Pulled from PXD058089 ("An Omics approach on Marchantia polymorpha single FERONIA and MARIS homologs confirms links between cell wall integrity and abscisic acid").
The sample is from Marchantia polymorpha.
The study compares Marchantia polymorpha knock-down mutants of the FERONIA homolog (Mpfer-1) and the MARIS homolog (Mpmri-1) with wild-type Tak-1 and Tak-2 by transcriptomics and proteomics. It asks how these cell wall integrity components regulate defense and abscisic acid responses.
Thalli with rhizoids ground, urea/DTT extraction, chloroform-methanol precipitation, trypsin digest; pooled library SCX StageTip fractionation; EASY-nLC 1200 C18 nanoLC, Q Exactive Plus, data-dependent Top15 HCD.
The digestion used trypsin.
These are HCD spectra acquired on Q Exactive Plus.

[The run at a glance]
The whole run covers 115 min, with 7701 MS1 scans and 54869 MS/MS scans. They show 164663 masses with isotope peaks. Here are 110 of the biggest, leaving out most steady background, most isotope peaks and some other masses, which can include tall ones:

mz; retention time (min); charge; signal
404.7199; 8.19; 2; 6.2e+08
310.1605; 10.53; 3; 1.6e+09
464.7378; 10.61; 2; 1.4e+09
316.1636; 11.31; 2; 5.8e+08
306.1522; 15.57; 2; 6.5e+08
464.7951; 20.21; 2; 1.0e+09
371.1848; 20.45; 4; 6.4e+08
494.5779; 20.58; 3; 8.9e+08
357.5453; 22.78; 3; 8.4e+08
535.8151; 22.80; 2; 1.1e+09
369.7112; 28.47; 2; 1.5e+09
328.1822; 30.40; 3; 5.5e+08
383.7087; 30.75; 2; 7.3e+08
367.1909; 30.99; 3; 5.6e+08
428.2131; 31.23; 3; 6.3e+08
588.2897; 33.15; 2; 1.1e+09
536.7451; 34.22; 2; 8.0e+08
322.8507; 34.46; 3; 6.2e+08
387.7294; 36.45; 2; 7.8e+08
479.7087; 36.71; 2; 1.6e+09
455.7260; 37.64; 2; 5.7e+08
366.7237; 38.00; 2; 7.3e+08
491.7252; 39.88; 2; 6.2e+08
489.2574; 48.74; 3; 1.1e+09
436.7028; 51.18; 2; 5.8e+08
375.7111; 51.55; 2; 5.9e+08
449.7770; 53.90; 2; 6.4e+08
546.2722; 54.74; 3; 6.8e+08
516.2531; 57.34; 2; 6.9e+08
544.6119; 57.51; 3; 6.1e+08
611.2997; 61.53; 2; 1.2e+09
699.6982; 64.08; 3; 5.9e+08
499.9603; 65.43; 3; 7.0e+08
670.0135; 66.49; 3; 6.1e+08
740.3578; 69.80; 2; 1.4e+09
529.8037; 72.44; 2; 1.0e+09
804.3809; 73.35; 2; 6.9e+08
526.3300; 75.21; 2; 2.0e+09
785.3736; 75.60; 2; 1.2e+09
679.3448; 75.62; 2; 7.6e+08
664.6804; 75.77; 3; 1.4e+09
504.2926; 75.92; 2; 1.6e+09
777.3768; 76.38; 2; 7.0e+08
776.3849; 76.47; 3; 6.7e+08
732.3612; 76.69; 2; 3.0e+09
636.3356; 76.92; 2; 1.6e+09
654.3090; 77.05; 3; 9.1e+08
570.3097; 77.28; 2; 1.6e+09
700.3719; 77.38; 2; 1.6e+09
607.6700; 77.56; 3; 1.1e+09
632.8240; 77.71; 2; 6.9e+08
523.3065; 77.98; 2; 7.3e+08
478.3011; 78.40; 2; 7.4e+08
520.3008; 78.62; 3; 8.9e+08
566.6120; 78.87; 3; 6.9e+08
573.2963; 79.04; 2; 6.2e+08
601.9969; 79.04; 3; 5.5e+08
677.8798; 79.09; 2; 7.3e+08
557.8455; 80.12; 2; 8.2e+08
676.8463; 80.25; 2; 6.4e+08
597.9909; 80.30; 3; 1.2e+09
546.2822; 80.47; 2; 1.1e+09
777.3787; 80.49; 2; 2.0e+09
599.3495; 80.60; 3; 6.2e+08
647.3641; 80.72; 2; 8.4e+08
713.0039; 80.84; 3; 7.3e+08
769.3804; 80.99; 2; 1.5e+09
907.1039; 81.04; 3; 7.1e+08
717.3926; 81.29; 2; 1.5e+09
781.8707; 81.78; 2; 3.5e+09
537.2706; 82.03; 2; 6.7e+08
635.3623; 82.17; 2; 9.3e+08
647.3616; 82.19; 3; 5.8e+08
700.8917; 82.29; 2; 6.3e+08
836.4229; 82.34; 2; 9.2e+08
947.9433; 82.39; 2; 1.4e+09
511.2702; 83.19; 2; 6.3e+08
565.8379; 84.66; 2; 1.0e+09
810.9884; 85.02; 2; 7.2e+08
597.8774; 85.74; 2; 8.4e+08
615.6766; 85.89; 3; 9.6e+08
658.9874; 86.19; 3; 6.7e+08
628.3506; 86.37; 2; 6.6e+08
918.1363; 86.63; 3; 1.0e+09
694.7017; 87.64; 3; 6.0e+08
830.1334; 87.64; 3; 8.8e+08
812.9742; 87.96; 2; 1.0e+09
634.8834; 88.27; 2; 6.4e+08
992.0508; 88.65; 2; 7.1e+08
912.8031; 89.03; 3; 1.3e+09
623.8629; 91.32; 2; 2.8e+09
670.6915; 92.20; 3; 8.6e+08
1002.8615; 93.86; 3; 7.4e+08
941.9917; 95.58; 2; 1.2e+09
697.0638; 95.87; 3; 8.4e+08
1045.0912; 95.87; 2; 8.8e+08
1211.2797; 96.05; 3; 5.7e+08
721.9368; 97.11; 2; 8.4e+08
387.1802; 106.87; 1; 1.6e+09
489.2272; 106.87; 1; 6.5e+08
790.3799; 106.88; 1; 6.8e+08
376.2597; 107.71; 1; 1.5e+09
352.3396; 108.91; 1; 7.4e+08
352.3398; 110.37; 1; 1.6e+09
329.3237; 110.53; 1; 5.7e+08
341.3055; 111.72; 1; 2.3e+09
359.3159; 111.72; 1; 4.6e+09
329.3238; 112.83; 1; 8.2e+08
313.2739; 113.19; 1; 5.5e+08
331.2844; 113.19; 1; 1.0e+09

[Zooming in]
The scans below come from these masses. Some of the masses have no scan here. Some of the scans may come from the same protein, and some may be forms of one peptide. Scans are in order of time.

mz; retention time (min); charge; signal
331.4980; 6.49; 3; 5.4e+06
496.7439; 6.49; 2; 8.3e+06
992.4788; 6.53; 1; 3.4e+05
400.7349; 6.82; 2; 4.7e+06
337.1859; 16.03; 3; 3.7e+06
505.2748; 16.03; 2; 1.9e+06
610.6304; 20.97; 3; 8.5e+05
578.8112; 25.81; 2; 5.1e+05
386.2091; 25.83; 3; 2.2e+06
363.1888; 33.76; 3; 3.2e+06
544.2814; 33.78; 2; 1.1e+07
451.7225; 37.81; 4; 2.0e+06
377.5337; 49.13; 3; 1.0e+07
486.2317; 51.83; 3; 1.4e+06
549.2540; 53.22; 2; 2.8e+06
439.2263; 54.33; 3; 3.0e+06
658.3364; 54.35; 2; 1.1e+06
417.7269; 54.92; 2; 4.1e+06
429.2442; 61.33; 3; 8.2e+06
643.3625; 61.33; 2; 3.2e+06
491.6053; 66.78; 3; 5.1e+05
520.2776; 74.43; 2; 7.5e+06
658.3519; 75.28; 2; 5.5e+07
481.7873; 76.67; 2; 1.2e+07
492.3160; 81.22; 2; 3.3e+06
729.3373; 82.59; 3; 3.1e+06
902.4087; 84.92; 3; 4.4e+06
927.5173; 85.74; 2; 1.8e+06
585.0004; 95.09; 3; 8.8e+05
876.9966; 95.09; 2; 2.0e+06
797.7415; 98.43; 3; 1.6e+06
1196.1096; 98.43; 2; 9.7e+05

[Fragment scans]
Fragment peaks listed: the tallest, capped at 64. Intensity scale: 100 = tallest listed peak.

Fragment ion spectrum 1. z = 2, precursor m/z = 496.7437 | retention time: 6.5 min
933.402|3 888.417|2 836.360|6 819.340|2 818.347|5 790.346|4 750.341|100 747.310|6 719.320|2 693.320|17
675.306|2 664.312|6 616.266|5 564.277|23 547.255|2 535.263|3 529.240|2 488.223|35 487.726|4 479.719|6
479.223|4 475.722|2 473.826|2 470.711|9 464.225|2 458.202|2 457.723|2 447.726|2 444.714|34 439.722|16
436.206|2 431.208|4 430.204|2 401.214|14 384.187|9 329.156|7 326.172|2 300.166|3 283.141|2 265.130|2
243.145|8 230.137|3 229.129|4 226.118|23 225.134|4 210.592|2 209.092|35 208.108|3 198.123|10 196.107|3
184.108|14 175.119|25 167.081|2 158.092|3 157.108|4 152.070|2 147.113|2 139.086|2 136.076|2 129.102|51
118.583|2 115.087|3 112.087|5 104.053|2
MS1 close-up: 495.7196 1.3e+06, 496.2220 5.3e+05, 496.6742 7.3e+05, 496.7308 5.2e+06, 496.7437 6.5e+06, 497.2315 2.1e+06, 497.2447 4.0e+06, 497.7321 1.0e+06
Labelled peaks:
* 112.087 = imm R-NH3
* 136.076 = imm Y
* 157.108 = y(1)-H2O
* 158.092 = y(1)-NH3
* 175.119 = y(1)
* 225.134 = b(2)-H2O
* 226.118 = b(2)-NH3
* 243.145 = b(2)
* 283.141 = b(3)-NH3
* 300.166 = b(3)
* 384.187 = y(3)-NH3
* 401.214 = y(3)
* 431.208 = y(7)-NH3 2+
* 439.722 = y(7) 2+
* 547.255 = y(4)-NH3
* 564.277 = y(4)
* 675.306 = y(5)-H2O
* 693.320 = y(5)
* 750.341 = y(6)
Sequence: NKGEYPER 0.99
From: C3H1-type domain-containing protein (AXG93_3217s1430, A0A176VZ11)

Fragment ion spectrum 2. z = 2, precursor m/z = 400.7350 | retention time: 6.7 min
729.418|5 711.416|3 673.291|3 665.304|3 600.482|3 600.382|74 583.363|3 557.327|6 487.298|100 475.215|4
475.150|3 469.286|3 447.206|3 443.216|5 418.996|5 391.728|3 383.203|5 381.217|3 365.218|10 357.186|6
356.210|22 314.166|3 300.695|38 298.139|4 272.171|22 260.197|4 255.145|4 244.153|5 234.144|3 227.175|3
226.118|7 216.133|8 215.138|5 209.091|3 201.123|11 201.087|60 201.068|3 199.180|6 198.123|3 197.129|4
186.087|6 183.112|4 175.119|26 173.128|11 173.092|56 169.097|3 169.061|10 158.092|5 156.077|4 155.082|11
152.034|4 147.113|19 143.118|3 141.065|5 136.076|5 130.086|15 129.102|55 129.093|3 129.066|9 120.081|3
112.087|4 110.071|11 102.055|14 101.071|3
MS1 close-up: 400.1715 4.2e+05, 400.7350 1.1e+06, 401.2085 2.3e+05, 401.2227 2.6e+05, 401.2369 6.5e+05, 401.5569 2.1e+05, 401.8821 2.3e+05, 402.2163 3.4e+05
Labelled peaks:
* 102.055 = imm E
* 112.087 = imm R-NH3
* 158.092 = y(1)-NH3
* 173.092 = a(2)
* 173.128 = int IS-CO
* 175.119 = y(1)
* 183.112 = int IS-H2O
* 198.123 = int SK-H2O
* 201.087 = b(2)
* 201.123 = int IS
* 216.133 = int SK
* 244.153 = y(4) 2+
* 255.145 = y(2)-NH3
* 272.171 = y(2)
* 300.695 = y(5) 2+
* 356.210 = y(6)-H2O 2+
* 365.218 = y(6) 2+
* 391.728 = parent-H2O 2+
* 469.286 = y(4)-H2O
* 487.298 = y(4)
* 600.382 = y(5)
* 711.416 = y(6)-H2O
* 729.418 = y(6)
Sequence: AEISKPR 0.75
From: SAC domain-containing protein (Mp_6g15950, A0AAF6BSJ2), if the peptide is right

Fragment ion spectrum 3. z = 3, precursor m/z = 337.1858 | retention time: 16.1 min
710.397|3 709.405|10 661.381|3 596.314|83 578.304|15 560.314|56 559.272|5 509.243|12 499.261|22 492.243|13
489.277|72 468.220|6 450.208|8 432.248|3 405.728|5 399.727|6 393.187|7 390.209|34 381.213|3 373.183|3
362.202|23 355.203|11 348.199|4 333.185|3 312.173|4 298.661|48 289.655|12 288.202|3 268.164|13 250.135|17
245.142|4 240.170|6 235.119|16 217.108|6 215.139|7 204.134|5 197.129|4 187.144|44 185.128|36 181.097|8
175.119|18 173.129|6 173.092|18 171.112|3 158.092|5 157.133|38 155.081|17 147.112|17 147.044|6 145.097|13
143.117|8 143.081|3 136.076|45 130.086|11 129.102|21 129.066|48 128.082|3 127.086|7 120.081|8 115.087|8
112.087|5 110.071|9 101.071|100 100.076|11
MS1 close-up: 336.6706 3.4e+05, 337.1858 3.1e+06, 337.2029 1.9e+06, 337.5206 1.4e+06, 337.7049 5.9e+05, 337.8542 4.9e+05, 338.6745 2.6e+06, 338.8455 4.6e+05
Labelled peaks:
* 101.071 = a(2)
* 110.071 = imm H
* 115.087 = int AA-CO
* 129.066 = b(2)
* 129.102 = y(1)-H2O
* 130.086 = y(1)-NH3
* 143.081 = int AA
* 147.112 = y(1)
* 173.092 = y(4)-NH3 2+
* 187.144 = int TL-CO
* 197.129 = int TL-H2O
* 204.134 = y(2)
* 215.139 = int TL
* 235.119 = int PH
* 250.135 = y(5) 2+
* 289.655 = y(6)-H2O 2+
* 298.661 = y(6) 2+
* 355.203 = y(7) 2+
* 362.202 = y(4)
* 393.187 = int PHGT
* 405.728 = y(8) 2+
* 450.208 = int PHGTG
* 499.261 = y(5)
* 578.304 = y(6)-H2O
* 596.314 = y(6)
* 709.405 = y(7)
Sequence: GAATLPHGTGK 0.99
From: Large ribosomal subunit protein uL1c (AXG93_3569s1030, A0A176WHA1)

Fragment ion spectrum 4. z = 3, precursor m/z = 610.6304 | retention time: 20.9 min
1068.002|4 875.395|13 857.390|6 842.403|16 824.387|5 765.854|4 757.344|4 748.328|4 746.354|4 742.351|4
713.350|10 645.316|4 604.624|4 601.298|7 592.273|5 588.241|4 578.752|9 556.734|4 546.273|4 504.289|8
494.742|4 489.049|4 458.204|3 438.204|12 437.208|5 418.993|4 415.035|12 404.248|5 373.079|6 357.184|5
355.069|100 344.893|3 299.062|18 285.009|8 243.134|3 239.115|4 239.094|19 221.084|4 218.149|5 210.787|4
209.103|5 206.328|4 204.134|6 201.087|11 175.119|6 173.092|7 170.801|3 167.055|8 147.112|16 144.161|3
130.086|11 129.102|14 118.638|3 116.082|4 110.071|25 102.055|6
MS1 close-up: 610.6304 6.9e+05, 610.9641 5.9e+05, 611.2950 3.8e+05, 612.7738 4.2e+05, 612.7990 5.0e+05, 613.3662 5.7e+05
Labelled peaks:
* 102.055 = imm E
* 110.071 = imm H
* 129.102 = y(1)-H2O
* 130.086 = y(1)-NH3
* 147.112 = y(1)
* 173.092 = a(2)
* 201.087 = b(2)
* 218.149 = y(2)
* 357.184 = y(7) 2+
* 404.248 = y(4)
* 437.208 = b(4)
* 438.204 = b(8) 2+
* 494.742 = b(9) 2+
* 604.624 = parent-H2O 3+
* 645.316 = b(6)
* 713.350 = y(7)
* 746.354 = b(7)
* 748.328 = b(14)-H2O 2+
* 757.344 = b(14) 2+
* 765.854 = y(14) 2+
* 824.387 = y(8)-H2O
* 842.403 = y(8)
* 857.390 = b(8)-H2O
* 875.395 = b(8)
Sequence: AEVHHATEIEDGHSVAK 0.99
From: mRNA (guanine-N(7))-methyltransferase (AXG93_1356s1100, A0A176WR49)

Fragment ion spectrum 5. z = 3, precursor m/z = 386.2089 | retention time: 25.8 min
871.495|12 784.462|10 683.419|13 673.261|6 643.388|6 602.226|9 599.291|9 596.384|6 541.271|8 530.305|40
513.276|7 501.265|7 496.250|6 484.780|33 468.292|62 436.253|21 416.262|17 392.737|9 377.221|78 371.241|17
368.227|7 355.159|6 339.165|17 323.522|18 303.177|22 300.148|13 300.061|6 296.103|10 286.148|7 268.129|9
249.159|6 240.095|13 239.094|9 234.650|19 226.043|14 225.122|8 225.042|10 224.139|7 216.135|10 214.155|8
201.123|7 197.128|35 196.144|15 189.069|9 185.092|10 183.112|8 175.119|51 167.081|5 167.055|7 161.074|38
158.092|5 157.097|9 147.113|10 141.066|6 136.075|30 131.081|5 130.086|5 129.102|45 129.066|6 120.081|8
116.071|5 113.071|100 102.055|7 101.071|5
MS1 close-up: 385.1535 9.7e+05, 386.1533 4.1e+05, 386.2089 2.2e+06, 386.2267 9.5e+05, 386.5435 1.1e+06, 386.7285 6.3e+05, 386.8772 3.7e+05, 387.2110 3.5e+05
Labelled peaks:
* 158.092 = y(1)-NH3
* 161.074 = a(2)
* 175.119 = y(1)
* 189.069 = b(2)
* 234.650 = y(4) 2+
* 323.522 = y(9) 3+
* 371.241 = y(3)
* 392.737 = y(7) 2+
* 436.253 = y(8) 2+
* 468.292 = y(4)
* 484.780 = y(9) 2+
* 501.265 = int PSTSK
* 596.384 = y(5)
* 683.419 = y(6)
* 784.462 = y(7)
* 871.495 = y(8)
Sequence: GMPSTSKPPVR 0.99
From: SAC domain-containing protein (Mp_6g15950, A0AAF6BSJ2)

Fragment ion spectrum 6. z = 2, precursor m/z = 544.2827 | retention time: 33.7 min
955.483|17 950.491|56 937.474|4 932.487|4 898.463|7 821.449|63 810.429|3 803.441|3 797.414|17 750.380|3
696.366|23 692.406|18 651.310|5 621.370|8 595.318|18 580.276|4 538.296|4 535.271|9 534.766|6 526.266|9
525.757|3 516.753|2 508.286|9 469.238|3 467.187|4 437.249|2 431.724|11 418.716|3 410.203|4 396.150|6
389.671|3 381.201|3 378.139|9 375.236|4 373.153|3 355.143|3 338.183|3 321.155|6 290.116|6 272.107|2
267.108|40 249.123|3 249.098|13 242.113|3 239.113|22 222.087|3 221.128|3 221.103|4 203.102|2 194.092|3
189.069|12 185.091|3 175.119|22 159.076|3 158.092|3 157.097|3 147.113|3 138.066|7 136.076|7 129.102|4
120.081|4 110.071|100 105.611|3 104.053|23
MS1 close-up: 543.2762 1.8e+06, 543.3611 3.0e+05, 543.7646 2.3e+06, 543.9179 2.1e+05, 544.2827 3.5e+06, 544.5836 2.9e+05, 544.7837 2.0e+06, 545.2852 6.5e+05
Labelled peaks:
* 110.071 = imm H
* 136.076 = imm Y
* 158.092 = y(1)-NH3
* 175.119 = y(1)
* 239.113 = a(2)
* 249.098 = b(2)-H2O
* 267.108 = b(2)
* 321.155 = y(2)-NH3
* 338.183 = y(2)
* 378.139 = b(3)-H2O
* 396.150 = b(3)
* 437.249 = y(3)
* 467.187 = b(4)
* 508.286 = y(4)
* 535.271 = parent-H2O 2+
* 580.276 = b(5)
* 621.370 = y(5)
* 651.310 = b(6)
* 692.406 = y(6)
* 750.380 = b(7)
* 803.441 = y(7)-H2O
* 821.449 = y(7)
* 932.487 = y(8)-H2O
* 950.491 = y(8)
Sequence: HEEALAVYR 0.99
From: RNA-polymerase II-associated protein 3-like C-terminal domain-containing protein (Mp_5g17360, A0AAF6BJB7)

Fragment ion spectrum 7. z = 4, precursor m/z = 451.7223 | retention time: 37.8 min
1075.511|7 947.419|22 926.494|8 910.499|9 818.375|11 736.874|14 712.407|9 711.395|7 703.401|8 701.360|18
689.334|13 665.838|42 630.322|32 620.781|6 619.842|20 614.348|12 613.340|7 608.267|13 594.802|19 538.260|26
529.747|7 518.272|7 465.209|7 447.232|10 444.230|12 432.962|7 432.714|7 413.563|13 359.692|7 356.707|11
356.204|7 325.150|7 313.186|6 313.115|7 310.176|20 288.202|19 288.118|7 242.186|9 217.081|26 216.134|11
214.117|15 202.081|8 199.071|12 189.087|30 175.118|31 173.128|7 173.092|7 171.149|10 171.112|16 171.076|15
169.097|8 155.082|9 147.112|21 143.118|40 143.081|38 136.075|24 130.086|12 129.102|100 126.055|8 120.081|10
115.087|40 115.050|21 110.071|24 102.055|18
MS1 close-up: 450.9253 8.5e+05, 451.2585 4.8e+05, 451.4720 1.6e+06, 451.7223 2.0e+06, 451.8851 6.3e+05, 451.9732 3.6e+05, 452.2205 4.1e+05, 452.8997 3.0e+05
Labelled peaks:
* 102.055 = imm E
* 110.071 = imm H
* 115.050 = b(2)
* 129.102 = y(1)-H2O
* 130.086 = y(1)-NH3
* 136.075 = imm Y
* 147.112 = y(1)
* 202.081 = b(3)
* 214.117 = int AAA
* 288.118 = int SEA
* 310.176 = y(2)
* 313.115 = b(4)-H2O
* 444.230 = y(12) 3+
* 447.232 = y(3)
* 465.209 = y(8)-H2O 2+
* 518.272 = y(4)
* 529.747 = y(9)-NH3 2+
* 538.260 = y(9) 2+
* 594.802 = y(10) 2+
* 630.322 = y(11) 2+
* 665.838 = y(12) 2+
* 689.334 = y(6)
* 701.360 = y(13) 2+
* 736.874 = y(14) 2+
* 818.375 = y(7)
* 947.419 = y(8)
* 1075.511 = y(9)
Sequence: GGSEAAAALKEEGNAHYK selected as M+1 0.99
From: RNA-polymerase II-associated protein 3-like C-terminal domain-containing protein (Mp_5g17360, A0AAF6BJB7)

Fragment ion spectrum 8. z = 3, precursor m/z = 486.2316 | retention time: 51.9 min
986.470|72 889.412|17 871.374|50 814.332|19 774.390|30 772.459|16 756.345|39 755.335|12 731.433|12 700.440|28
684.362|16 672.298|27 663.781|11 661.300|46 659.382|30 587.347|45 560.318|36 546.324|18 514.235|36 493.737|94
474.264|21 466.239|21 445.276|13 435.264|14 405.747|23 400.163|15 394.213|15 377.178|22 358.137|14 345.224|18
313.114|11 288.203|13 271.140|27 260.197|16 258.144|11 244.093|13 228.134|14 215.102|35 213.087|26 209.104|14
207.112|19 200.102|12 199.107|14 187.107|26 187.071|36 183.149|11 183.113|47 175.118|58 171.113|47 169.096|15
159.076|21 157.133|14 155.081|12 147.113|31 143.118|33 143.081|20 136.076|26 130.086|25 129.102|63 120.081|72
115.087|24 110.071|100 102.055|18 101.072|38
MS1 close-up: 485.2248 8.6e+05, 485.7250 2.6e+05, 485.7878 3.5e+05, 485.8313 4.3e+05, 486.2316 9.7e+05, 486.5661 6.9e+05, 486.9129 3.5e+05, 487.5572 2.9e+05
Labelled peaks:
* 102.055 = imm E
* 110.071 = imm H
* 120.081 = imm F
* 143.118 = a(2)
* 171.113 = b(2)
* 175.118 = y(1)
* 244.093 = int GEG
* 358.137 = int GEGN
* 377.178 = y(3)
* 493.737 = y(8) 2+
* 514.235 = y(4)
* 661.300 = y(5)
* 663.781 = y(12)-NH3 2+
* 672.298 = y(12) 2+
* 774.390 = y(6)
* 889.412 = y(7)
* 986.470 = y(8)
Sequence: IGEGNPDIFHSDR 0.99
From: Beta-amylase (Mp_4g04500, A0AAF6B6C2)
Probably mixed in: FHDPTTDVTGLQK, charge 3, m/z 486.91; its peaks: y(1) 147.113, b(3) 400.163, y(4) 445.276, y(5) 546.324, b(7) 814.332

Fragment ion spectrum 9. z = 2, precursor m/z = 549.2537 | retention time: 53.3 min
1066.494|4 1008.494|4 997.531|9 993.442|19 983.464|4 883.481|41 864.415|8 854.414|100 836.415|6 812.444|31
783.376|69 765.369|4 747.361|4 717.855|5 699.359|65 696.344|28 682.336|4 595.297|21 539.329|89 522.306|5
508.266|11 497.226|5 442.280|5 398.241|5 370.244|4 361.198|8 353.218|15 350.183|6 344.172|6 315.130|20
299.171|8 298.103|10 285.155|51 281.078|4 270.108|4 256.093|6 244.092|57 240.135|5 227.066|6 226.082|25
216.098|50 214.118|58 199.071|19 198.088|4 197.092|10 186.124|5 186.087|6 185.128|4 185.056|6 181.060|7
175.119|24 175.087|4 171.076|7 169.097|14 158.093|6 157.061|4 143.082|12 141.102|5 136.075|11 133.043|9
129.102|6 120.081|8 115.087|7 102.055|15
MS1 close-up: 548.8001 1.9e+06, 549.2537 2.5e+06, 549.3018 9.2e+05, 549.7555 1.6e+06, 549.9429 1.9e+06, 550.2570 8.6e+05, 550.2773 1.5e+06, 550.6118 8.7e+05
Labelled peaks:
* 102.055 = imm E
* 120.081 = imm F
* 158.093 = y(1)-NH3
* 175.119 = y(1)
* 216.098 = a(2)
* 226.082 = b(2)-H2O
* 227.066 = b(2)-NH3
* 244.092 = b(2)
* 298.103 = b(3)-NH3
* 315.130 = b(3)
* 344.172 = y(2)-NH3
* 361.198 = y(2)
* 508.266 = y(3)
* 595.297 = y(4)
* 696.344 = y(5)
* 765.369 = y(6)-H2O
* 783.376 = y(6)
* 854.414 = y(7)
* 983.464 = y(8)
Sequence: NEASTSFWR 0.99
From: SAC domain-containing protein (Mp_6g15950, A0AAF6BSJ2)
Probably mixed in: VNALC(+57.02)PGPLR, charge 2, m/z 548.80; its peaks: b(2) 214.118, b(3) 285.155, b(4) 398.241, y(5) 539.329, y(6) 699.359, y(7) 812.444, y(8) 883.481

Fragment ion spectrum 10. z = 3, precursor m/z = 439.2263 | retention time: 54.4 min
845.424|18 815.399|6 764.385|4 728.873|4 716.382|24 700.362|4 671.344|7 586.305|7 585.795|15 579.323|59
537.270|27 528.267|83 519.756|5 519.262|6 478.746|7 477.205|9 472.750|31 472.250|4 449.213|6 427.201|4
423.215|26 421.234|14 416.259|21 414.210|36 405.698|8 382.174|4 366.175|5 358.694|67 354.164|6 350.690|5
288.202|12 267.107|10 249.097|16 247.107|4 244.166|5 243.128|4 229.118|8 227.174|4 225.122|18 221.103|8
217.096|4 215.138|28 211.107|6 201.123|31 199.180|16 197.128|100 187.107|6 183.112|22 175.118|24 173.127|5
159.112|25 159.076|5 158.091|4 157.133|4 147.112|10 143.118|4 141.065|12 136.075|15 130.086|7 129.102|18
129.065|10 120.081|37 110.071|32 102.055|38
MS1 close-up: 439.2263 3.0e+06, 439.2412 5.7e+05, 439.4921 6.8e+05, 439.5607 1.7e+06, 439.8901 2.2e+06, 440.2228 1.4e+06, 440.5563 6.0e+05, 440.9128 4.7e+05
Labelled peaks:
* 102.055 = a(1)
* 110.071 = imm H
* 136.075 = imm Y
* 158.091 = y(1)-NH3
* 175.118 = y(1)
* 201.123 = int EV-CO
* 211.107 = int EV-H2O
* 215.138 = a(2)
* 225.122 = b(2)-H2O
* 229.118 = int EV
* 249.097 = int EH-H2O
* 267.107 = int EH
* 288.202 = y(2)
* 354.164 = b(3)-H2O
* 358.694 = y(5) 2+
* 366.175 = int VEH
* 414.210 = y(6)-H2O 2+
* 416.259 = y(3)
* 423.215 = y(6) 2+
* 472.750 = y(7) 2+
* 528.267 = y(8)-H2O 2+
* 537.270 = y(8) 2+
* 579.323 = y(4)
* 716.382 = y(5)
* 845.424 = y(6)
Sequence: ELEVEHYQIR 0.99
From: Autophagy-related protein 101 (Mp_4g10990, A0AAF6B8N2)

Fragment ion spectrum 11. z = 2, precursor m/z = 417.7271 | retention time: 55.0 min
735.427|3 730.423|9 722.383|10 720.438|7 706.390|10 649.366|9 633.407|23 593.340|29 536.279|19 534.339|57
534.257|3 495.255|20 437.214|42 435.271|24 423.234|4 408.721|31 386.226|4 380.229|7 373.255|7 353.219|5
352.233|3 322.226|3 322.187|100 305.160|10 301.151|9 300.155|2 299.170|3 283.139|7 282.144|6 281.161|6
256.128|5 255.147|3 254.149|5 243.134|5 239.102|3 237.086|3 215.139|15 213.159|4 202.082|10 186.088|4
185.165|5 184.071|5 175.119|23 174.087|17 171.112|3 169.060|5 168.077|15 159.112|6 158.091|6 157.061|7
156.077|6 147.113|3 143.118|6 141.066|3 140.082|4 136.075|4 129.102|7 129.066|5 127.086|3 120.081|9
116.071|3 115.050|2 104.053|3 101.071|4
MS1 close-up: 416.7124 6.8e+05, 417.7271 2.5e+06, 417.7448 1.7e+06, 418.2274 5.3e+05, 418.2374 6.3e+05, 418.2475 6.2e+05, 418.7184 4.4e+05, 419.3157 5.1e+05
Labelled peaks:
* 101.071 = a(1)
* 120.081 = imm F
* 143.118 = int GL-CO
* 158.091 = a(2)
* 168.077 = b(2)-H2O
* 169.060 = b(2)-NH3
* 171.112 = int GL
* 175.119 = y(1)
* 185.165 = int LV-CO
* 186.088 = b(2)
* 213.159 = int LV
* 281.161 = b(3)-H2O
* 282.144 = b(3)-NH3
* 299.170 = b(3)
* 305.160 = y(2)-NH3
* 322.187 = y(2)
* 380.229 = b(4)-H2O
* 408.721 = parent-H2O 2+
* 437.214 = y(3)
* 495.255 = b(5)-H2O
* 536.279 = y(4)
* 649.366 = y(5)
* 706.390 = y(6)
Sequence: QGLVDFR 0.99
From: Large ribosomal subunit protein uL1c (AXG93_3569s1030, A0A176WHA1)
Probably mixed in: NSVVLFR, charge 2, m/z 417.75; its peaks: b(2) 202.082, b(3) 301.151, y(3) 435.271, y(4) 534.339, y(5) 633.407, y(6) 720.438

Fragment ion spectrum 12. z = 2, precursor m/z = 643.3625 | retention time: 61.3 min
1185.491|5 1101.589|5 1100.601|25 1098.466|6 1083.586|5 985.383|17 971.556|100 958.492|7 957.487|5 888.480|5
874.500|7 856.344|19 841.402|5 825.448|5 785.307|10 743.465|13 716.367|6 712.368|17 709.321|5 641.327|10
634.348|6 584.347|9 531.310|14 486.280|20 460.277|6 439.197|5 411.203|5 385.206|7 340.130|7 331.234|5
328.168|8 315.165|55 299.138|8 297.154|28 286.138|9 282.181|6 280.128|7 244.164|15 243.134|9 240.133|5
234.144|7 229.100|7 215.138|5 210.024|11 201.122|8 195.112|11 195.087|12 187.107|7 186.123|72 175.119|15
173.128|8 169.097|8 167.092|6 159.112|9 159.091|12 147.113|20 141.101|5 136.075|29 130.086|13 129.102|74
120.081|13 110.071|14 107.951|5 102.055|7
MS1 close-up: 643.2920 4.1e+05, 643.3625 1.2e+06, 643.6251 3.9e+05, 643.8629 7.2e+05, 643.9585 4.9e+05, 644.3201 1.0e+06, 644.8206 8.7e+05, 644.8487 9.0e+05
Labelled peaks:
* 102.055 = imm E
* 129.102 = y(1)-H2O
* 130.086 = y(1)-NH3
* 147.113 = y(1)
* 169.097 = b(2)-NH3
* 186.123 = b(2)
* 229.100 = int PM
* 297.154 = b(3)-H2O
* 315.165 = b(3)
* 328.168 = int PMV
* 331.234 = y(3)
* 385.206 = int LAEA
* 460.277 = y(4)
* 486.280 = y(9) 2+
* 531.310 = y(5)
* 634.348 = parent-H2O 2+
* 641.327 = int PMVLAE
* 743.465 = y(7)
* 874.500 = y(8)
* 971.556 = y(9)
* 1083.586 = y(10)-NH3
* 1100.601 = y(10)
Sequence: GKEPMVLAEAIK 0.99
From: Large ribosomal subunit protein uL1c (AXG93_3569s1030, A0A176WHA1)

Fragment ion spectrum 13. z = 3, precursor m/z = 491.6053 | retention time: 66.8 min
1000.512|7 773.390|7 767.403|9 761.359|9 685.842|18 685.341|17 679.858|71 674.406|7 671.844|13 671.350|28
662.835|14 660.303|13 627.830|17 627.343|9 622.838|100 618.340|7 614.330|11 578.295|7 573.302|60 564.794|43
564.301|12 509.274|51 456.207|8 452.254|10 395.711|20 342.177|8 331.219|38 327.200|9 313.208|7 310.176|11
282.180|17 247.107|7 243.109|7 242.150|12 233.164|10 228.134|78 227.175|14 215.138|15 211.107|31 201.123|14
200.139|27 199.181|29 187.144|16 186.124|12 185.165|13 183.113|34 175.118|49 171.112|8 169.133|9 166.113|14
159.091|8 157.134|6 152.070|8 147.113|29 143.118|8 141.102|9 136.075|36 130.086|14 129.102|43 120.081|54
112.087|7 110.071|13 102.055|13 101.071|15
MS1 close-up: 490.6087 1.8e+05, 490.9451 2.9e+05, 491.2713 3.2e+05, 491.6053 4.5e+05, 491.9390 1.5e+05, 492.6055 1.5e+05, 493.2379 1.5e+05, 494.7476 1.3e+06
Labelled peaks:
* 101.071 = imm Q
* 112.087 = imm R-NH3
* 166.113 = y(2) 2+
* 175.118 = y(1)
* 183.113 = int LS-H2O
* 199.181 = int IL-CO
* 200.139 = a(2)
* 201.123 = int LS
* 211.107 = b(2)-NH3
* 227.175 = int IL
* 228.134 = b(2)
* 243.109 = int QN
* 310.176 = b(3)-NH3
* 313.208 = y(2)-H2O
* 327.200 = b(3)
* 331.219 = y(2)
* 342.177 = int NVQ
* 395.711 = y(7) 2+
* 452.254 = y(8) 2+
* 509.274 = y(9) 2+
* 564.301 = y(10)-H2O 2+
* 564.794 = y(10)-NH3 2+
* 573.302 = y(10) 2+
* 614.330 = y(11)-NH3 2+
* 622.838 = y(11) 2+
* 660.303 = y(6)-NH3
* 671.350 = y(12)-NH3 2+
* 679.858 = y(12) 2+
* 773.390 = y(7)-NH3
* 1000.512 = y(9)-NH3
Sequence: LNVQNILSSGDRR selected as M+1 0.99
From: Small ribosomal subunit protein uS3c (rps3, A0A2Z6DT74)

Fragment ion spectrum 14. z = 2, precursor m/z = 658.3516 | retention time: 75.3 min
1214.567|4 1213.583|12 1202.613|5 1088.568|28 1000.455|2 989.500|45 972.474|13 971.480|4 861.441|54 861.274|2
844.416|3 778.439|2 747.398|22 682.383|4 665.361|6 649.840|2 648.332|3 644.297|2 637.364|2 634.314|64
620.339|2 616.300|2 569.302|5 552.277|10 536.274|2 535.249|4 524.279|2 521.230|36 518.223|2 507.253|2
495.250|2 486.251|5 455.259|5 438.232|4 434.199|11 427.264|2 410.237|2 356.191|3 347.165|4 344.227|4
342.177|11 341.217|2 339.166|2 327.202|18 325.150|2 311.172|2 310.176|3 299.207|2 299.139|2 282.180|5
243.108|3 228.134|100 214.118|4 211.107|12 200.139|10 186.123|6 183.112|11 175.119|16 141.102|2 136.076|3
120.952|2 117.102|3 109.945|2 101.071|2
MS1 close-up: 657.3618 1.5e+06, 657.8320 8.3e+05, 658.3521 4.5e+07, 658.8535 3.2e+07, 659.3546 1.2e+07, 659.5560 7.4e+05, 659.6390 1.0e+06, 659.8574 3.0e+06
Labelled peaks:
* 101.071 = imm Q
* 175.119 = y(1)
* 186.123 = int NV-CO
* 200.139 = a(2)
* 211.107 = b(2)-NH3
* 214.118 = int NV
* 228.134 = b(2)
* 243.108 = int QN
* 299.207 = a(3)
* 310.176 = b(3)-NH3
* 327.202 = b(3)
* 341.217 = int NIL
* 342.177 = int NVQ
* 347.165 = y(3)
* 356.191 = int QNI
* 427.264 = a(4)
* 434.199 = y(4)
* 438.232 = b(4)-NH3
* 455.259 = b(4)
* 486.251 = y(9)-H2O 2+
* 495.250 = y(9) 2+
* 521.230 = y(5)
* 536.274 = y(10)-NH3 2+
* 552.277 = b(5)-NH3
* 569.302 = b(5)
* 616.300 = y(6)-H2O
* 634.314 = y(6)
* 649.840 = parent-NH3 2+
* 665.361 = b(6)-NH3
* 682.383 = b(6)
* 747.398 = y(7)
* 778.439 = b(7)-NH3
* 844.416 = y(8)-NH3
* 861.441 = y(8)
* 971.480 = y(9)-H2O
* 972.474 = y(9)-NH3
* 989.500 = y(9)
* 1088.568 = y(10)
* 1202.613 = y(11)
Sequence: LNVQNILSSGDR 0.99
From: Small ribosomal subunit protein uS3c (rps3, A0A2Z6DT74)

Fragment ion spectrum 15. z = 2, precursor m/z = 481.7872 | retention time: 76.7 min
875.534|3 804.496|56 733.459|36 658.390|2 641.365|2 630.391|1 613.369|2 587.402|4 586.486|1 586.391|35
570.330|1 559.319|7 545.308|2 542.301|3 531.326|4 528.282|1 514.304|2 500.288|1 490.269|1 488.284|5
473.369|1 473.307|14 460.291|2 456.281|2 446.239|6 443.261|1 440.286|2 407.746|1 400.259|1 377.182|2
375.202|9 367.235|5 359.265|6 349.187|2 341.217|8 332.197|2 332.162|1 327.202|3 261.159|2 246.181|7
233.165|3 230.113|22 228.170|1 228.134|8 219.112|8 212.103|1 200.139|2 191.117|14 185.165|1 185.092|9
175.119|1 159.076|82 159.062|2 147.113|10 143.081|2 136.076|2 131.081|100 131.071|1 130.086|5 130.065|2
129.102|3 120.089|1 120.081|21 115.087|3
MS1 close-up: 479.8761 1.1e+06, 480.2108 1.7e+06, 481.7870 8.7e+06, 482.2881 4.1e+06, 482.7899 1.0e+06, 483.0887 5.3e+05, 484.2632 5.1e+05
Labelled peaks:
* 115.087 = int AA-CO
* 120.081 = imm F
* 129.102 = y(1)-H2O
* 130.086 = y(1)-NH3
* 131.081 = a(2)
* 143.081 = int AA
* 147.113 = y(1)
* 159.076 = b(2)
* 191.117 = int AF-CO
* 200.139 = int LN-CO
* 212.103 = b(3)-H2O
* 219.112 = int AF
* 228.134 = int LN
* 228.170 = y(2)-H2O
* 230.113 = b(3)
* 233.165 = int FL-CO
* 246.181 = y(2)
* 261.159 = int FL
* 327.202 = int NLV
* 332.197 = int AFL
* 341.217 = int LNL
* 349.187 = a(4)
* 359.265 = y(3)
* 367.235 = y(6) 2+
* 375.202 = int FLN
* 377.182 = b(4)
* 440.286 = int LNLV
* 446.239 = int AFLN
* 456.281 = y(4)-NH3
* 473.307 = y(4)
* 488.284 = int FLNL
* 490.269 = b(5)
* 586.391 = y(5)
* 733.459 = y(6)
* 804.496 = y(7)
* 875.534 = y(8)
Sequence: SAAFLNLVK 0.99
From: RNA-polymerase II-associated protein 3-like C-terminal domain-containing protein (Mp_5g17360, A0AAF6BJB7)

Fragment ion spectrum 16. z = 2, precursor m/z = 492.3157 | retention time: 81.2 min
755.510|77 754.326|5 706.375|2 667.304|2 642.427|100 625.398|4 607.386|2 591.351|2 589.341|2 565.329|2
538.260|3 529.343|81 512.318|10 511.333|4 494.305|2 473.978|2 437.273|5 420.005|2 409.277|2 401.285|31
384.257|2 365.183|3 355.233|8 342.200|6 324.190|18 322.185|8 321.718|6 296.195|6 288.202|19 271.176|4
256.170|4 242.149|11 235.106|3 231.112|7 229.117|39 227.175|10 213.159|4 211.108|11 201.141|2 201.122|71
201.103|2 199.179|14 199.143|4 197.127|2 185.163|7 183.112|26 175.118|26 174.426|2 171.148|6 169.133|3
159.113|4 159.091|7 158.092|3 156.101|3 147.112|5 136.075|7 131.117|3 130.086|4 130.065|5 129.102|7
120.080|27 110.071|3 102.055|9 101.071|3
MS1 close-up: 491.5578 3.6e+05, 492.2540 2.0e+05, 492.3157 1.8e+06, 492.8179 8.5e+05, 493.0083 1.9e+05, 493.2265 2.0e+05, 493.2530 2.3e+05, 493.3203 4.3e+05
Labelled peaks:
* 101.071 = imm Q
* 102.055 = a(1)
* 158.092 = y(1)-NH3
* 175.118 = y(1)
* 185.163 = int VI-CO
* 199.179 = int IL-CO
* 201.122 = a(2)
* 211.108 = b(2)-H2O
* 213.159 = int VI
* 227.175 = int IL
* 229.117 = b(2)
* 242.149 = int LQ
* 271.176 = y(2)-NH3
* 288.202 = y(2)
* 321.718 = y(5) 2+
* 324.190 = b(3)-H2O
* 342.200 = b(3)
* 355.233 = int ILQ
* 384.257 = y(3)-NH3
* 401.285 = y(3)
* 437.273 = b(4)-H2O
* 511.333 = y(4)-H2O
* 512.318 = y(4)-NH3
* 529.343 = y(4)
* 565.329 = b(5)-H2O
* 625.398 = y(5)-NH3
* 642.427 = y(5)
* 755.510 = y(6)
Sequence: EVILQILR 0.99
From: Autophagy-related protein 101 (Mp_4g10990, A0AAF6B8N2)

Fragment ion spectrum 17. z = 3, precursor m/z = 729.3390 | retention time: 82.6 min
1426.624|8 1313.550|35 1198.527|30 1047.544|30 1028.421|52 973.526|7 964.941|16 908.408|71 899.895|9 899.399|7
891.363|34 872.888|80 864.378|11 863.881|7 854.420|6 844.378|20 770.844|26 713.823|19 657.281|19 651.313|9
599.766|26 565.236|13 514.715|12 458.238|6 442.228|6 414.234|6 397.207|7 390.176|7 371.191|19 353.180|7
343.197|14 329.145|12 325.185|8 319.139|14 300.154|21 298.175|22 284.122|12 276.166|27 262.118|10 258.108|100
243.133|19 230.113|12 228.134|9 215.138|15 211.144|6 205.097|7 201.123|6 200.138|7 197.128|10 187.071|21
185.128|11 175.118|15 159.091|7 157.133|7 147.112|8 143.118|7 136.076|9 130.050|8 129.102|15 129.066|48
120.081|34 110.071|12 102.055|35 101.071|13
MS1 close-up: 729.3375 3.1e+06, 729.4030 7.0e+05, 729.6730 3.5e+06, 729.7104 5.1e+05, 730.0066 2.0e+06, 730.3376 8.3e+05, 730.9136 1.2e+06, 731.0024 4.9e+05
Labelled peaks:
* 101.071 = a(2)
* 102.055 = imm E
* 110.071 = imm H
* 120.081 = imm F
* 129.066 = b(2)
* 136.076 = imm Y
* 157.133 = int LA-CO
* 175.118 = y(1)
* 185.128 = int LA
* 187.071 = int GE
* 200.138 = int NI-CO
* 205.097 = int GF
* 215.138 = int EL-CO
* 228.134 = int NI
* 230.113 = a(3)
* 243.133 = int EL
* 258.108 = b(3)
* 262.118 = int FN
* 276.166 = y(2)
* 300.154 = int GEL
* 319.139 = int GFN
* 343.197 = a(4)
* 353.180 = b(4)-H2O
* 371.191 = b(4)
* 390.176 = int AGFN
* 414.234 = a(5)
* 442.228 = b(5)
* 514.715 = y(7) 2+
* 565.236 = y(4)
* 599.766 = y(9) 2+
* 657.281 = y(10) 2+
* 713.823 = y(11) 2+
* 770.844 = y(12) 2+
* 844.378 = y(13) 2+
* 863.881 = y(14)-H2O 2+
* 864.378 = y(14)-NH3 2+
* 872.888 = y(14) 2+
* 891.363 = y(6)
* 899.399 = y(15)-H2O 2+
* 899.895 = y(15)-NH3 2+
* 908.408 = y(15) 2+
* 964.941 = y(16) 2+
* 1028.421 = y(7)
* 1198.527 = y(9)
* 1313.550 = y(10)
* 1426.624 = y(11)
Sequence: AGELAGFNIDGLHYYC(+57.02)ETR 0.99
From: SAC domain-containing protein (Mp_6g15950, A0AAF6BSJ2)

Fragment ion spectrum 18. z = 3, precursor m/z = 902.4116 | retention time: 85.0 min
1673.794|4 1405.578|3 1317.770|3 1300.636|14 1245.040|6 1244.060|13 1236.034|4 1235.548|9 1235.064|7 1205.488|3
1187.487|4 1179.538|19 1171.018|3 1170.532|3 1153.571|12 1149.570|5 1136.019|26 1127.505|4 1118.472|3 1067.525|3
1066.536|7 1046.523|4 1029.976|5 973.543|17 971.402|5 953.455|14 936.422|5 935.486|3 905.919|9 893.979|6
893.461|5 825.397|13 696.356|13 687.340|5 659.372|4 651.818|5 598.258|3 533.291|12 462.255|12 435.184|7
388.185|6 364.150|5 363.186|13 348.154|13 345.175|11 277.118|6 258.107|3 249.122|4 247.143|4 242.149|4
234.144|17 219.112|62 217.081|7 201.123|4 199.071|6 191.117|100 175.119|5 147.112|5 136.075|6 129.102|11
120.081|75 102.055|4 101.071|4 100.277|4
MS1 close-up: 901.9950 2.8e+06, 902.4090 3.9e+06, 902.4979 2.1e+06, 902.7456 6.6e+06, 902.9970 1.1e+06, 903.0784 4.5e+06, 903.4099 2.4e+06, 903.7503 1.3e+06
Labelled peaks:
* 101.071 = imm Q
* 102.055 = imm E
* 120.081 = imm F
* 129.102 = y(1)-H2O
* 136.075 = imm Y
* 147.112 = y(1)
* 191.117 = a(2)
* 199.071 = int ES-H2O
* 201.123 = int SL
* 217.081 = int ES
* 219.112 = b(2)
* 234.144 = y(2)
* 242.149 = int LQ
* 247.143 = int VF
* 249.122 = int TF
* 258.107 = int QE
* 277.118 = int FE
* 345.175 = y(3)-H2O
* 348.154 = b(3)
* 363.186 = y(3)
* 364.150 = int FES
* 435.184 = b(4)
* 462.255 = y(4)
* 533.291 = y(5)
* 598.258 = int PDTFH
* 696.356 = y(6)
* 825.397 = y(7)
* 905.919 = y(15) 2+
* 936.422 = y(8)-NH3
* 953.455 = y(8)
* 1029.976 = y(17) 2+
* 1066.536 = y(9)
* 1127.505 = y(19)-NH3 2+
* 1136.019 = y(19) 2+
* 1153.571 = y(10)
* 1170.532 = y(20)-H2O 2+
* 1171.018 = y(20)-NH3 2+
* 1179.538 = y(20) 2+
* 1235.064 = y(21)-H2O 2+
* 1235.548 = y(21)-NH3 2+
* 1244.060 = y(21) 2+
* 1300.636 = y(11)
* 1405.578 = b(12)
* 1673.794 = y(14)
Sequence: AFESPDTFHNC(+57.02)VFSLQEYAVESK 0.99
From: RNA-polymerase II-associated protein 3-like C-terminal domain-containing protein (Mp_5g17360, A0AAF6BJB7)

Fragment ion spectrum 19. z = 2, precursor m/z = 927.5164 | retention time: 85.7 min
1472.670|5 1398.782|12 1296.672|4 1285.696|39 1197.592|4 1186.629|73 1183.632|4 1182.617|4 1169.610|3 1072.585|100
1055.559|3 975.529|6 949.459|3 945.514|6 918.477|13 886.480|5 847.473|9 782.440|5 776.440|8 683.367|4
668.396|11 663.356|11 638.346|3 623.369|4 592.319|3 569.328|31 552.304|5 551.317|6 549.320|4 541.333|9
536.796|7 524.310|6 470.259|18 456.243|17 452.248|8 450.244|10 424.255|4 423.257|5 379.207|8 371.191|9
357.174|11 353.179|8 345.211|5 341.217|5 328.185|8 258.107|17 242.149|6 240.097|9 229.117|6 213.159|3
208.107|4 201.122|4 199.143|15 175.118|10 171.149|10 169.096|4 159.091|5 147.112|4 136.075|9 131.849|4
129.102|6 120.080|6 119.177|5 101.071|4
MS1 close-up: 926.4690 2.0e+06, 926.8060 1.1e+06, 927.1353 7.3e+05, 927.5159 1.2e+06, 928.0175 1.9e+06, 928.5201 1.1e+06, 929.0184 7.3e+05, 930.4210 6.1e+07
Labelled peaks:
* 101.071 = imm Q
* 120.080 = imm F
* 171.149 = a(2)
* 175.118 = y(1)
* 199.143 = b(2)
* 201.122 = int VE-CO
* 213.159 = int LV
* 229.117 = int VE
* 240.097 = int EQ-H2O
* 242.149 = int QL
* 258.107 = int EQ
* 328.185 = b(3)
* 341.217 = int QLV
* 353.179 = int EQL-H2O
* 357.174 = int VEQ
* 371.191 = int EQL
* 379.207 = y(3)
* 424.255 = int LVNP
* 450.244 = y(4)
* 456.243 = b(4)
* 470.259 = int VEQL
* 536.796 = y(10) 2+
* 541.333 = a(5)
* 551.317 = b(5)-H2O
* 552.304 = b(5)-NH3
* 569.328 = b(5)
* 663.356 = y(6)
* 668.396 = b(6)
* 776.440 = y(7)
* 782.440 = b(7)
* 847.473 = y(8)
* 975.529 = y(9)
* 1055.559 = y(10)-NH3
* 1072.585 = y(10)
* 1169.610 = y(11)-NH3
* 1186.629 = y(11)
* 1285.696 = y(12)
* 1398.782 = y(13)
Sequence: VVEQLVNPQALNVAGFR 0.99
From: SAC domain-containing protein (Mp_6g15950, A0AAF6BSJ2)

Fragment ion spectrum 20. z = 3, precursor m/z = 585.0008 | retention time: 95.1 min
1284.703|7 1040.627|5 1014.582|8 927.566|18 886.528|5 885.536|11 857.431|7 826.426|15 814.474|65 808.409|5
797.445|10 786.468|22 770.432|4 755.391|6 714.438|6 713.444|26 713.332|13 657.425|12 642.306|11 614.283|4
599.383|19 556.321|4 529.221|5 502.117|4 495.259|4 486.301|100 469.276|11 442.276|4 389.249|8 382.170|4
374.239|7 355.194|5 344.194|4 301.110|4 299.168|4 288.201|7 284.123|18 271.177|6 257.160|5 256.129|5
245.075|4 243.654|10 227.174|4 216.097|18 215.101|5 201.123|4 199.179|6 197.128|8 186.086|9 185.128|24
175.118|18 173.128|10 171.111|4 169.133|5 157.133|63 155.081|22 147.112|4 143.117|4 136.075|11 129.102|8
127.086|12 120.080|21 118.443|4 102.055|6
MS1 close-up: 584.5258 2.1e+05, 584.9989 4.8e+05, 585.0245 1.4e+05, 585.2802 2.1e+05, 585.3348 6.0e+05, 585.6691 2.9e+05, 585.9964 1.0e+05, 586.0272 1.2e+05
Labelled peaks:
* 102.055 = imm E
* 143.117 = int LG-CO
* 157.133 = a(2)
* 171.111 = int LG
* 175.118 = y(1)
* 185.128 = b(2)
* 186.086 = int GGA
* 199.179 = int LI-CO
* 215.101 = int VD
* 216.097 = int TN
* 227.174 = int LI
* 243.654 = y(4) 2+
* 245.075 = int DE
* 271.177 = y(2)-NH3
* 288.201 = y(2)
* 299.168 = b(4)
* 389.249 = y(3)
* 469.276 = b(6)
* 486.301 = y(4)
* 599.383 = y(5)
* 797.445 = y(7)-NH3
* 808.409 = b(9)-H2O
* 814.474 = y(7)
* 826.426 = b(9)
* 927.566 = y(8)
* 1284.703 = y(11)
Sequence: ALGGAVDELITNLPTLR 0.99
From: SAC domain-containing protein (Mp_6g15950, A0AAF6BSJ2)

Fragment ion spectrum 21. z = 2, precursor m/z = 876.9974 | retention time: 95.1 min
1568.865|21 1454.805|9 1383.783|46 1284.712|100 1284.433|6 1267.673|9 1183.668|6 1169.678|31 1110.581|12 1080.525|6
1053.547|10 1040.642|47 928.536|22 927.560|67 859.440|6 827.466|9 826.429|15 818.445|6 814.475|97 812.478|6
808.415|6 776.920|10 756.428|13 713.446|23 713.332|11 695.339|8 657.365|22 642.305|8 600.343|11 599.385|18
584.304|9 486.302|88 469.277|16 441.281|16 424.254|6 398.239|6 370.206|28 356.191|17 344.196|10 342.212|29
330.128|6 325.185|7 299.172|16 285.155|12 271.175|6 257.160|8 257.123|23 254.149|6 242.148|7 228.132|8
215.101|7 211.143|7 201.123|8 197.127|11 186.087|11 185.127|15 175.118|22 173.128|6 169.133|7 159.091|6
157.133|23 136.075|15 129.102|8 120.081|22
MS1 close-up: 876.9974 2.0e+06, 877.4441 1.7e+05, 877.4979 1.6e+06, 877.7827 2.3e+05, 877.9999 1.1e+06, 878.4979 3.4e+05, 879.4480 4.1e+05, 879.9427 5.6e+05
The same neutral mass as scan 20, in a different charge state and at about the same time. The peaks in common include scan 20's b(6), b(9), y(1), y(4), y(5), y(7), y(8) and y(11).
Labelled peaks:
* 157.133 = a(2)
* 175.118 = y(1)
* 185.127 = b(2)
* 186.087 = int GGA
* 211.143 = int LP
* 215.101 = int VD
* 228.132 = int NL
* 242.148 = b(3)
* 271.175 = y(2)-NH3
* 285.155 = int GGAV
* 299.172 = b(4)
* 325.185 = int NLP
* 342.212 = a(5)
* 370.206 = b(5)
* 441.281 = a(6)
* 469.277 = b(6)
* 486.302 = y(4)
* 584.304 = b(7)
* 599.385 = y(5)
* 695.339 = b(8)-H2O
* 713.332 = b(8)
* 756.428 = y(14) 2+
* 808.415 = b(9)-H2O
* 814.475 = y(7)
* 826.429 = b(9)
* 927.560 = y(8)
* 1040.642 = y(9)
* 1169.678 = y(10)
* 1267.673 = b(13)
* 1284.712 = y(11)
* 1383.783 = y(12)
* 1454.805 = y(13)
* 1568.865 = y(15)
Sequence: ALGGAVDELITNLPTLR 0.99
From: SAC domain-containing protein (Mp_6g15950, A0AAF6BSJ2)

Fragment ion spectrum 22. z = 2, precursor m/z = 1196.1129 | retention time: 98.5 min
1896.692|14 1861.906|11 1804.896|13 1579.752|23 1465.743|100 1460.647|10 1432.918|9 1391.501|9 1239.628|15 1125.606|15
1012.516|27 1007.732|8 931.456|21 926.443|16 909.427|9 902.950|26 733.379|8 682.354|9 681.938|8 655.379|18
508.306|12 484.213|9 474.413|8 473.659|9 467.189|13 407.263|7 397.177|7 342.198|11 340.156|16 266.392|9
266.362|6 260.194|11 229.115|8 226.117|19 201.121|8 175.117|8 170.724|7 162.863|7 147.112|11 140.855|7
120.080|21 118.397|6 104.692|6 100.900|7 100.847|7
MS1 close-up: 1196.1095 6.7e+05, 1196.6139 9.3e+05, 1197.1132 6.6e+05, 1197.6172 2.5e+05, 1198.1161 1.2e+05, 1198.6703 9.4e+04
Labelled peaks:
* 120.080 = imm F
* 147.112 = y(1)
* 201.121 = a(2)
* 226.117 = int PQ
* 229.115 = b(2)
* 260.194 = y(2)
* 340.156 = int PQN
* 342.198 = b(3)
* 397.177 = int GPQN
* 407.263 = y(3)
* 508.306 = y(4)
* 655.379 = y(5)
* 733.379 = y(12) 2+
* 902.950 = y(15) 2+
* 909.427 = b(9)-NH3
* 926.443 = b(9)
* 931.456 = y(16) 2+
* 1012.516 = y(8)
* 1125.606 = y(9)
* 1239.628 = y(10)
* 1465.743 = y(12)
* 1804.896 = y(15)
* 1861.906 = y(16)
Sequence: LDLTSGPQNPENIDELFTFLK 0.99
From: RNA-polymerase II-associated protein 3-like C-terminal domain-containing protein (Mp_5g17360, A0AAF6BJB7)

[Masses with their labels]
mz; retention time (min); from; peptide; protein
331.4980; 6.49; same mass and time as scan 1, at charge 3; NKGEYPER; C3H1-type domain-containing protein (A0A176VZ11)
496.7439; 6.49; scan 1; NKGEYPER; C3H1-type domain-containing protein (A0A176VZ11)
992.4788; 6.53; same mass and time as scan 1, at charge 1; NKGEYPER; C3H1-type domain-containing protein (A0A176VZ11)
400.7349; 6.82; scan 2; AEISKPR (uncertain); SAC domain-containing protein (A0AAF6BSJ2), if the peptide is right
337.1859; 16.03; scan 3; GAATLPHGTGK; Large ribosomal subunit protein uL1c (A0A176WHA1)
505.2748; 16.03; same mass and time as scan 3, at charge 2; GAATLPHGTGK; Large ribosomal subunit protein uL1c (A0A176WHA1)
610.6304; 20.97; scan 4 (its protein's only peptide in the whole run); AEVHHATEIEDGHSVAK; mRNA (guanine-N(7))-methyltransferase (A0A176WR49) (rests on one peptide)
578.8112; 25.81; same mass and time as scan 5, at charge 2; GMPSTSKPPVR; SAC domain-containing protein (A0AAF6BSJ2)
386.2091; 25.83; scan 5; GMPSTSKPPVR; SAC domain-containing protein (A0AAF6BSJ2)
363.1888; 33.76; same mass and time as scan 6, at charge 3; HEEALAVYR; RNA-polymerase II-associated protein 3-like C-terminal domain-containing protein (A0AAF6BJB7)
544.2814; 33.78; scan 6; HEEALAVYR; RNA-polymerase II-associated protein 3-like C-terminal domain-containing protein (A0AAF6BJB7)
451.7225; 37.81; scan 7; GGSEAAAALKEEGNAHYK selected as M+1; RNA-polymerase II-associated protein 3-like C-terminal domain-containing protein (A0AAF6BJB7)
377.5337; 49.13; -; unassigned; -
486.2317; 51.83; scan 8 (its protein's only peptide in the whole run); IGEGNPDIFHSDR; Beta-amylase (A0AAF6B6C2) (rests on one peptide)
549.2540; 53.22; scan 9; NEASTSFWR; SAC domain-containing protein (A0AAF6BSJ2)
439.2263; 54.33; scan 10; ELEVEHYQIR; Autophagy-related protein 101 (A0AAF6B8N2)
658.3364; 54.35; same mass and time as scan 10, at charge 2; ELEVEHYQIR; Autophagy-related protein 101 (A0AAF6B8N2)
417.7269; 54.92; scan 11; QGLVDFR; Large ribosomal subunit protein uL1c (A0A176WHA1)
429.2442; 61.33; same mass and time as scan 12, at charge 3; GKEPMVLAEAIK; Large ribosomal subunit protein uL1c (A0A176WHA1)
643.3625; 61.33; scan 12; GKEPMVLAEAIK; Large ribosomal subunit protein uL1c (A0A176WHA1)
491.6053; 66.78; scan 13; LNVQNILSSGDRR selected as M+1; rps3
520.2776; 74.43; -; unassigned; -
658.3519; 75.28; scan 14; LNVQNILSSGDR; rps3
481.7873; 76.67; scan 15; SAAFLNLVK; RNA-polymerase II-associated protein 3-like C-terminal domain-containing protein (A0AAF6BJB7)
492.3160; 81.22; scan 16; EVILQILR; Autophagy-related protein 101 (A0AAF6B8N2)
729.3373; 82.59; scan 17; AGELAGFNIDGLHYYC(+57.02)ETR; SAC domain-containing protein (A0AAF6BSJ2)
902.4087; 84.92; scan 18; AFESPDTFHNC(+57.02)VFSLQEYAVESK; RNA-polymerase II-associated protein 3-like C-terminal domain-containing protein (A0AAF6BJB7)
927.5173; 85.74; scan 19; VVEQLVNPQALNVAGFR; SAC domain-containing protein (A0AAF6BSJ2)
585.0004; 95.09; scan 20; ALGGAVDELITNLPTLR; SAC domain-containing protein (A0AAF6BSJ2)
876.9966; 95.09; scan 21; ALGGAVDELITNLPTLR; SAC domain-containing protein (A0AAF6BSJ2)
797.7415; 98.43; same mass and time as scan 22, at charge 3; LDLTSGPQNPENIDELFTFLK; RNA-polymerase II-associated protein 3-like C-terminal domain-containing protein (A0AAF6BJB7)
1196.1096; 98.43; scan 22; LDLTSGPQNPENIDELFTFLK; RNA-polymerase II-associated protein 3-like C-terminal domain-containing protein (A0AAF6BJB7)

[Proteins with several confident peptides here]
- Scans 3, 11 and 12: 3 peptides of Large ribosomal subunit protein uL1c (AXG93_3569s1030, A0A176WHA1). These scans cover residues 778-789, 822-832 and 921-927 of its 1201 residues.
- Scans 5, 9, 17, 19, 20 and 21: 5 peptides of SAC domain-containing protein (Mp_6g15950, A0AAF6BSJ2). These scans cover residues 74-84, 146-164, 1288-1296, 1503-1519 and 1545-1561 of its 1661 residues. Scan 2 may belong here too.
- Scans 6, 7, 15, 18 and 22: 5 peptides of RNA-polymerase II-associated protein 3-like C-terminal domain-containing protein (Mp_5g17360, A0AAF6BJB7). These scans cover residues 6-23, 52-60, 95-103, 153-173 and 217-239 of its 319 residues.
- Scans 10 and 16: 2 peptides of Autophagy-related protein 101 (Mp_4g10990, A0AAF6B8N2). These scans cover residues 10-19 and 153-160 of its 213 residues.
- Scans 13 and 14: 2 peptides of Small ribosomal subunit protein uS3c (rps3, A0A2Z6DT74). These scans cover residues 97-109 of its 218 residues.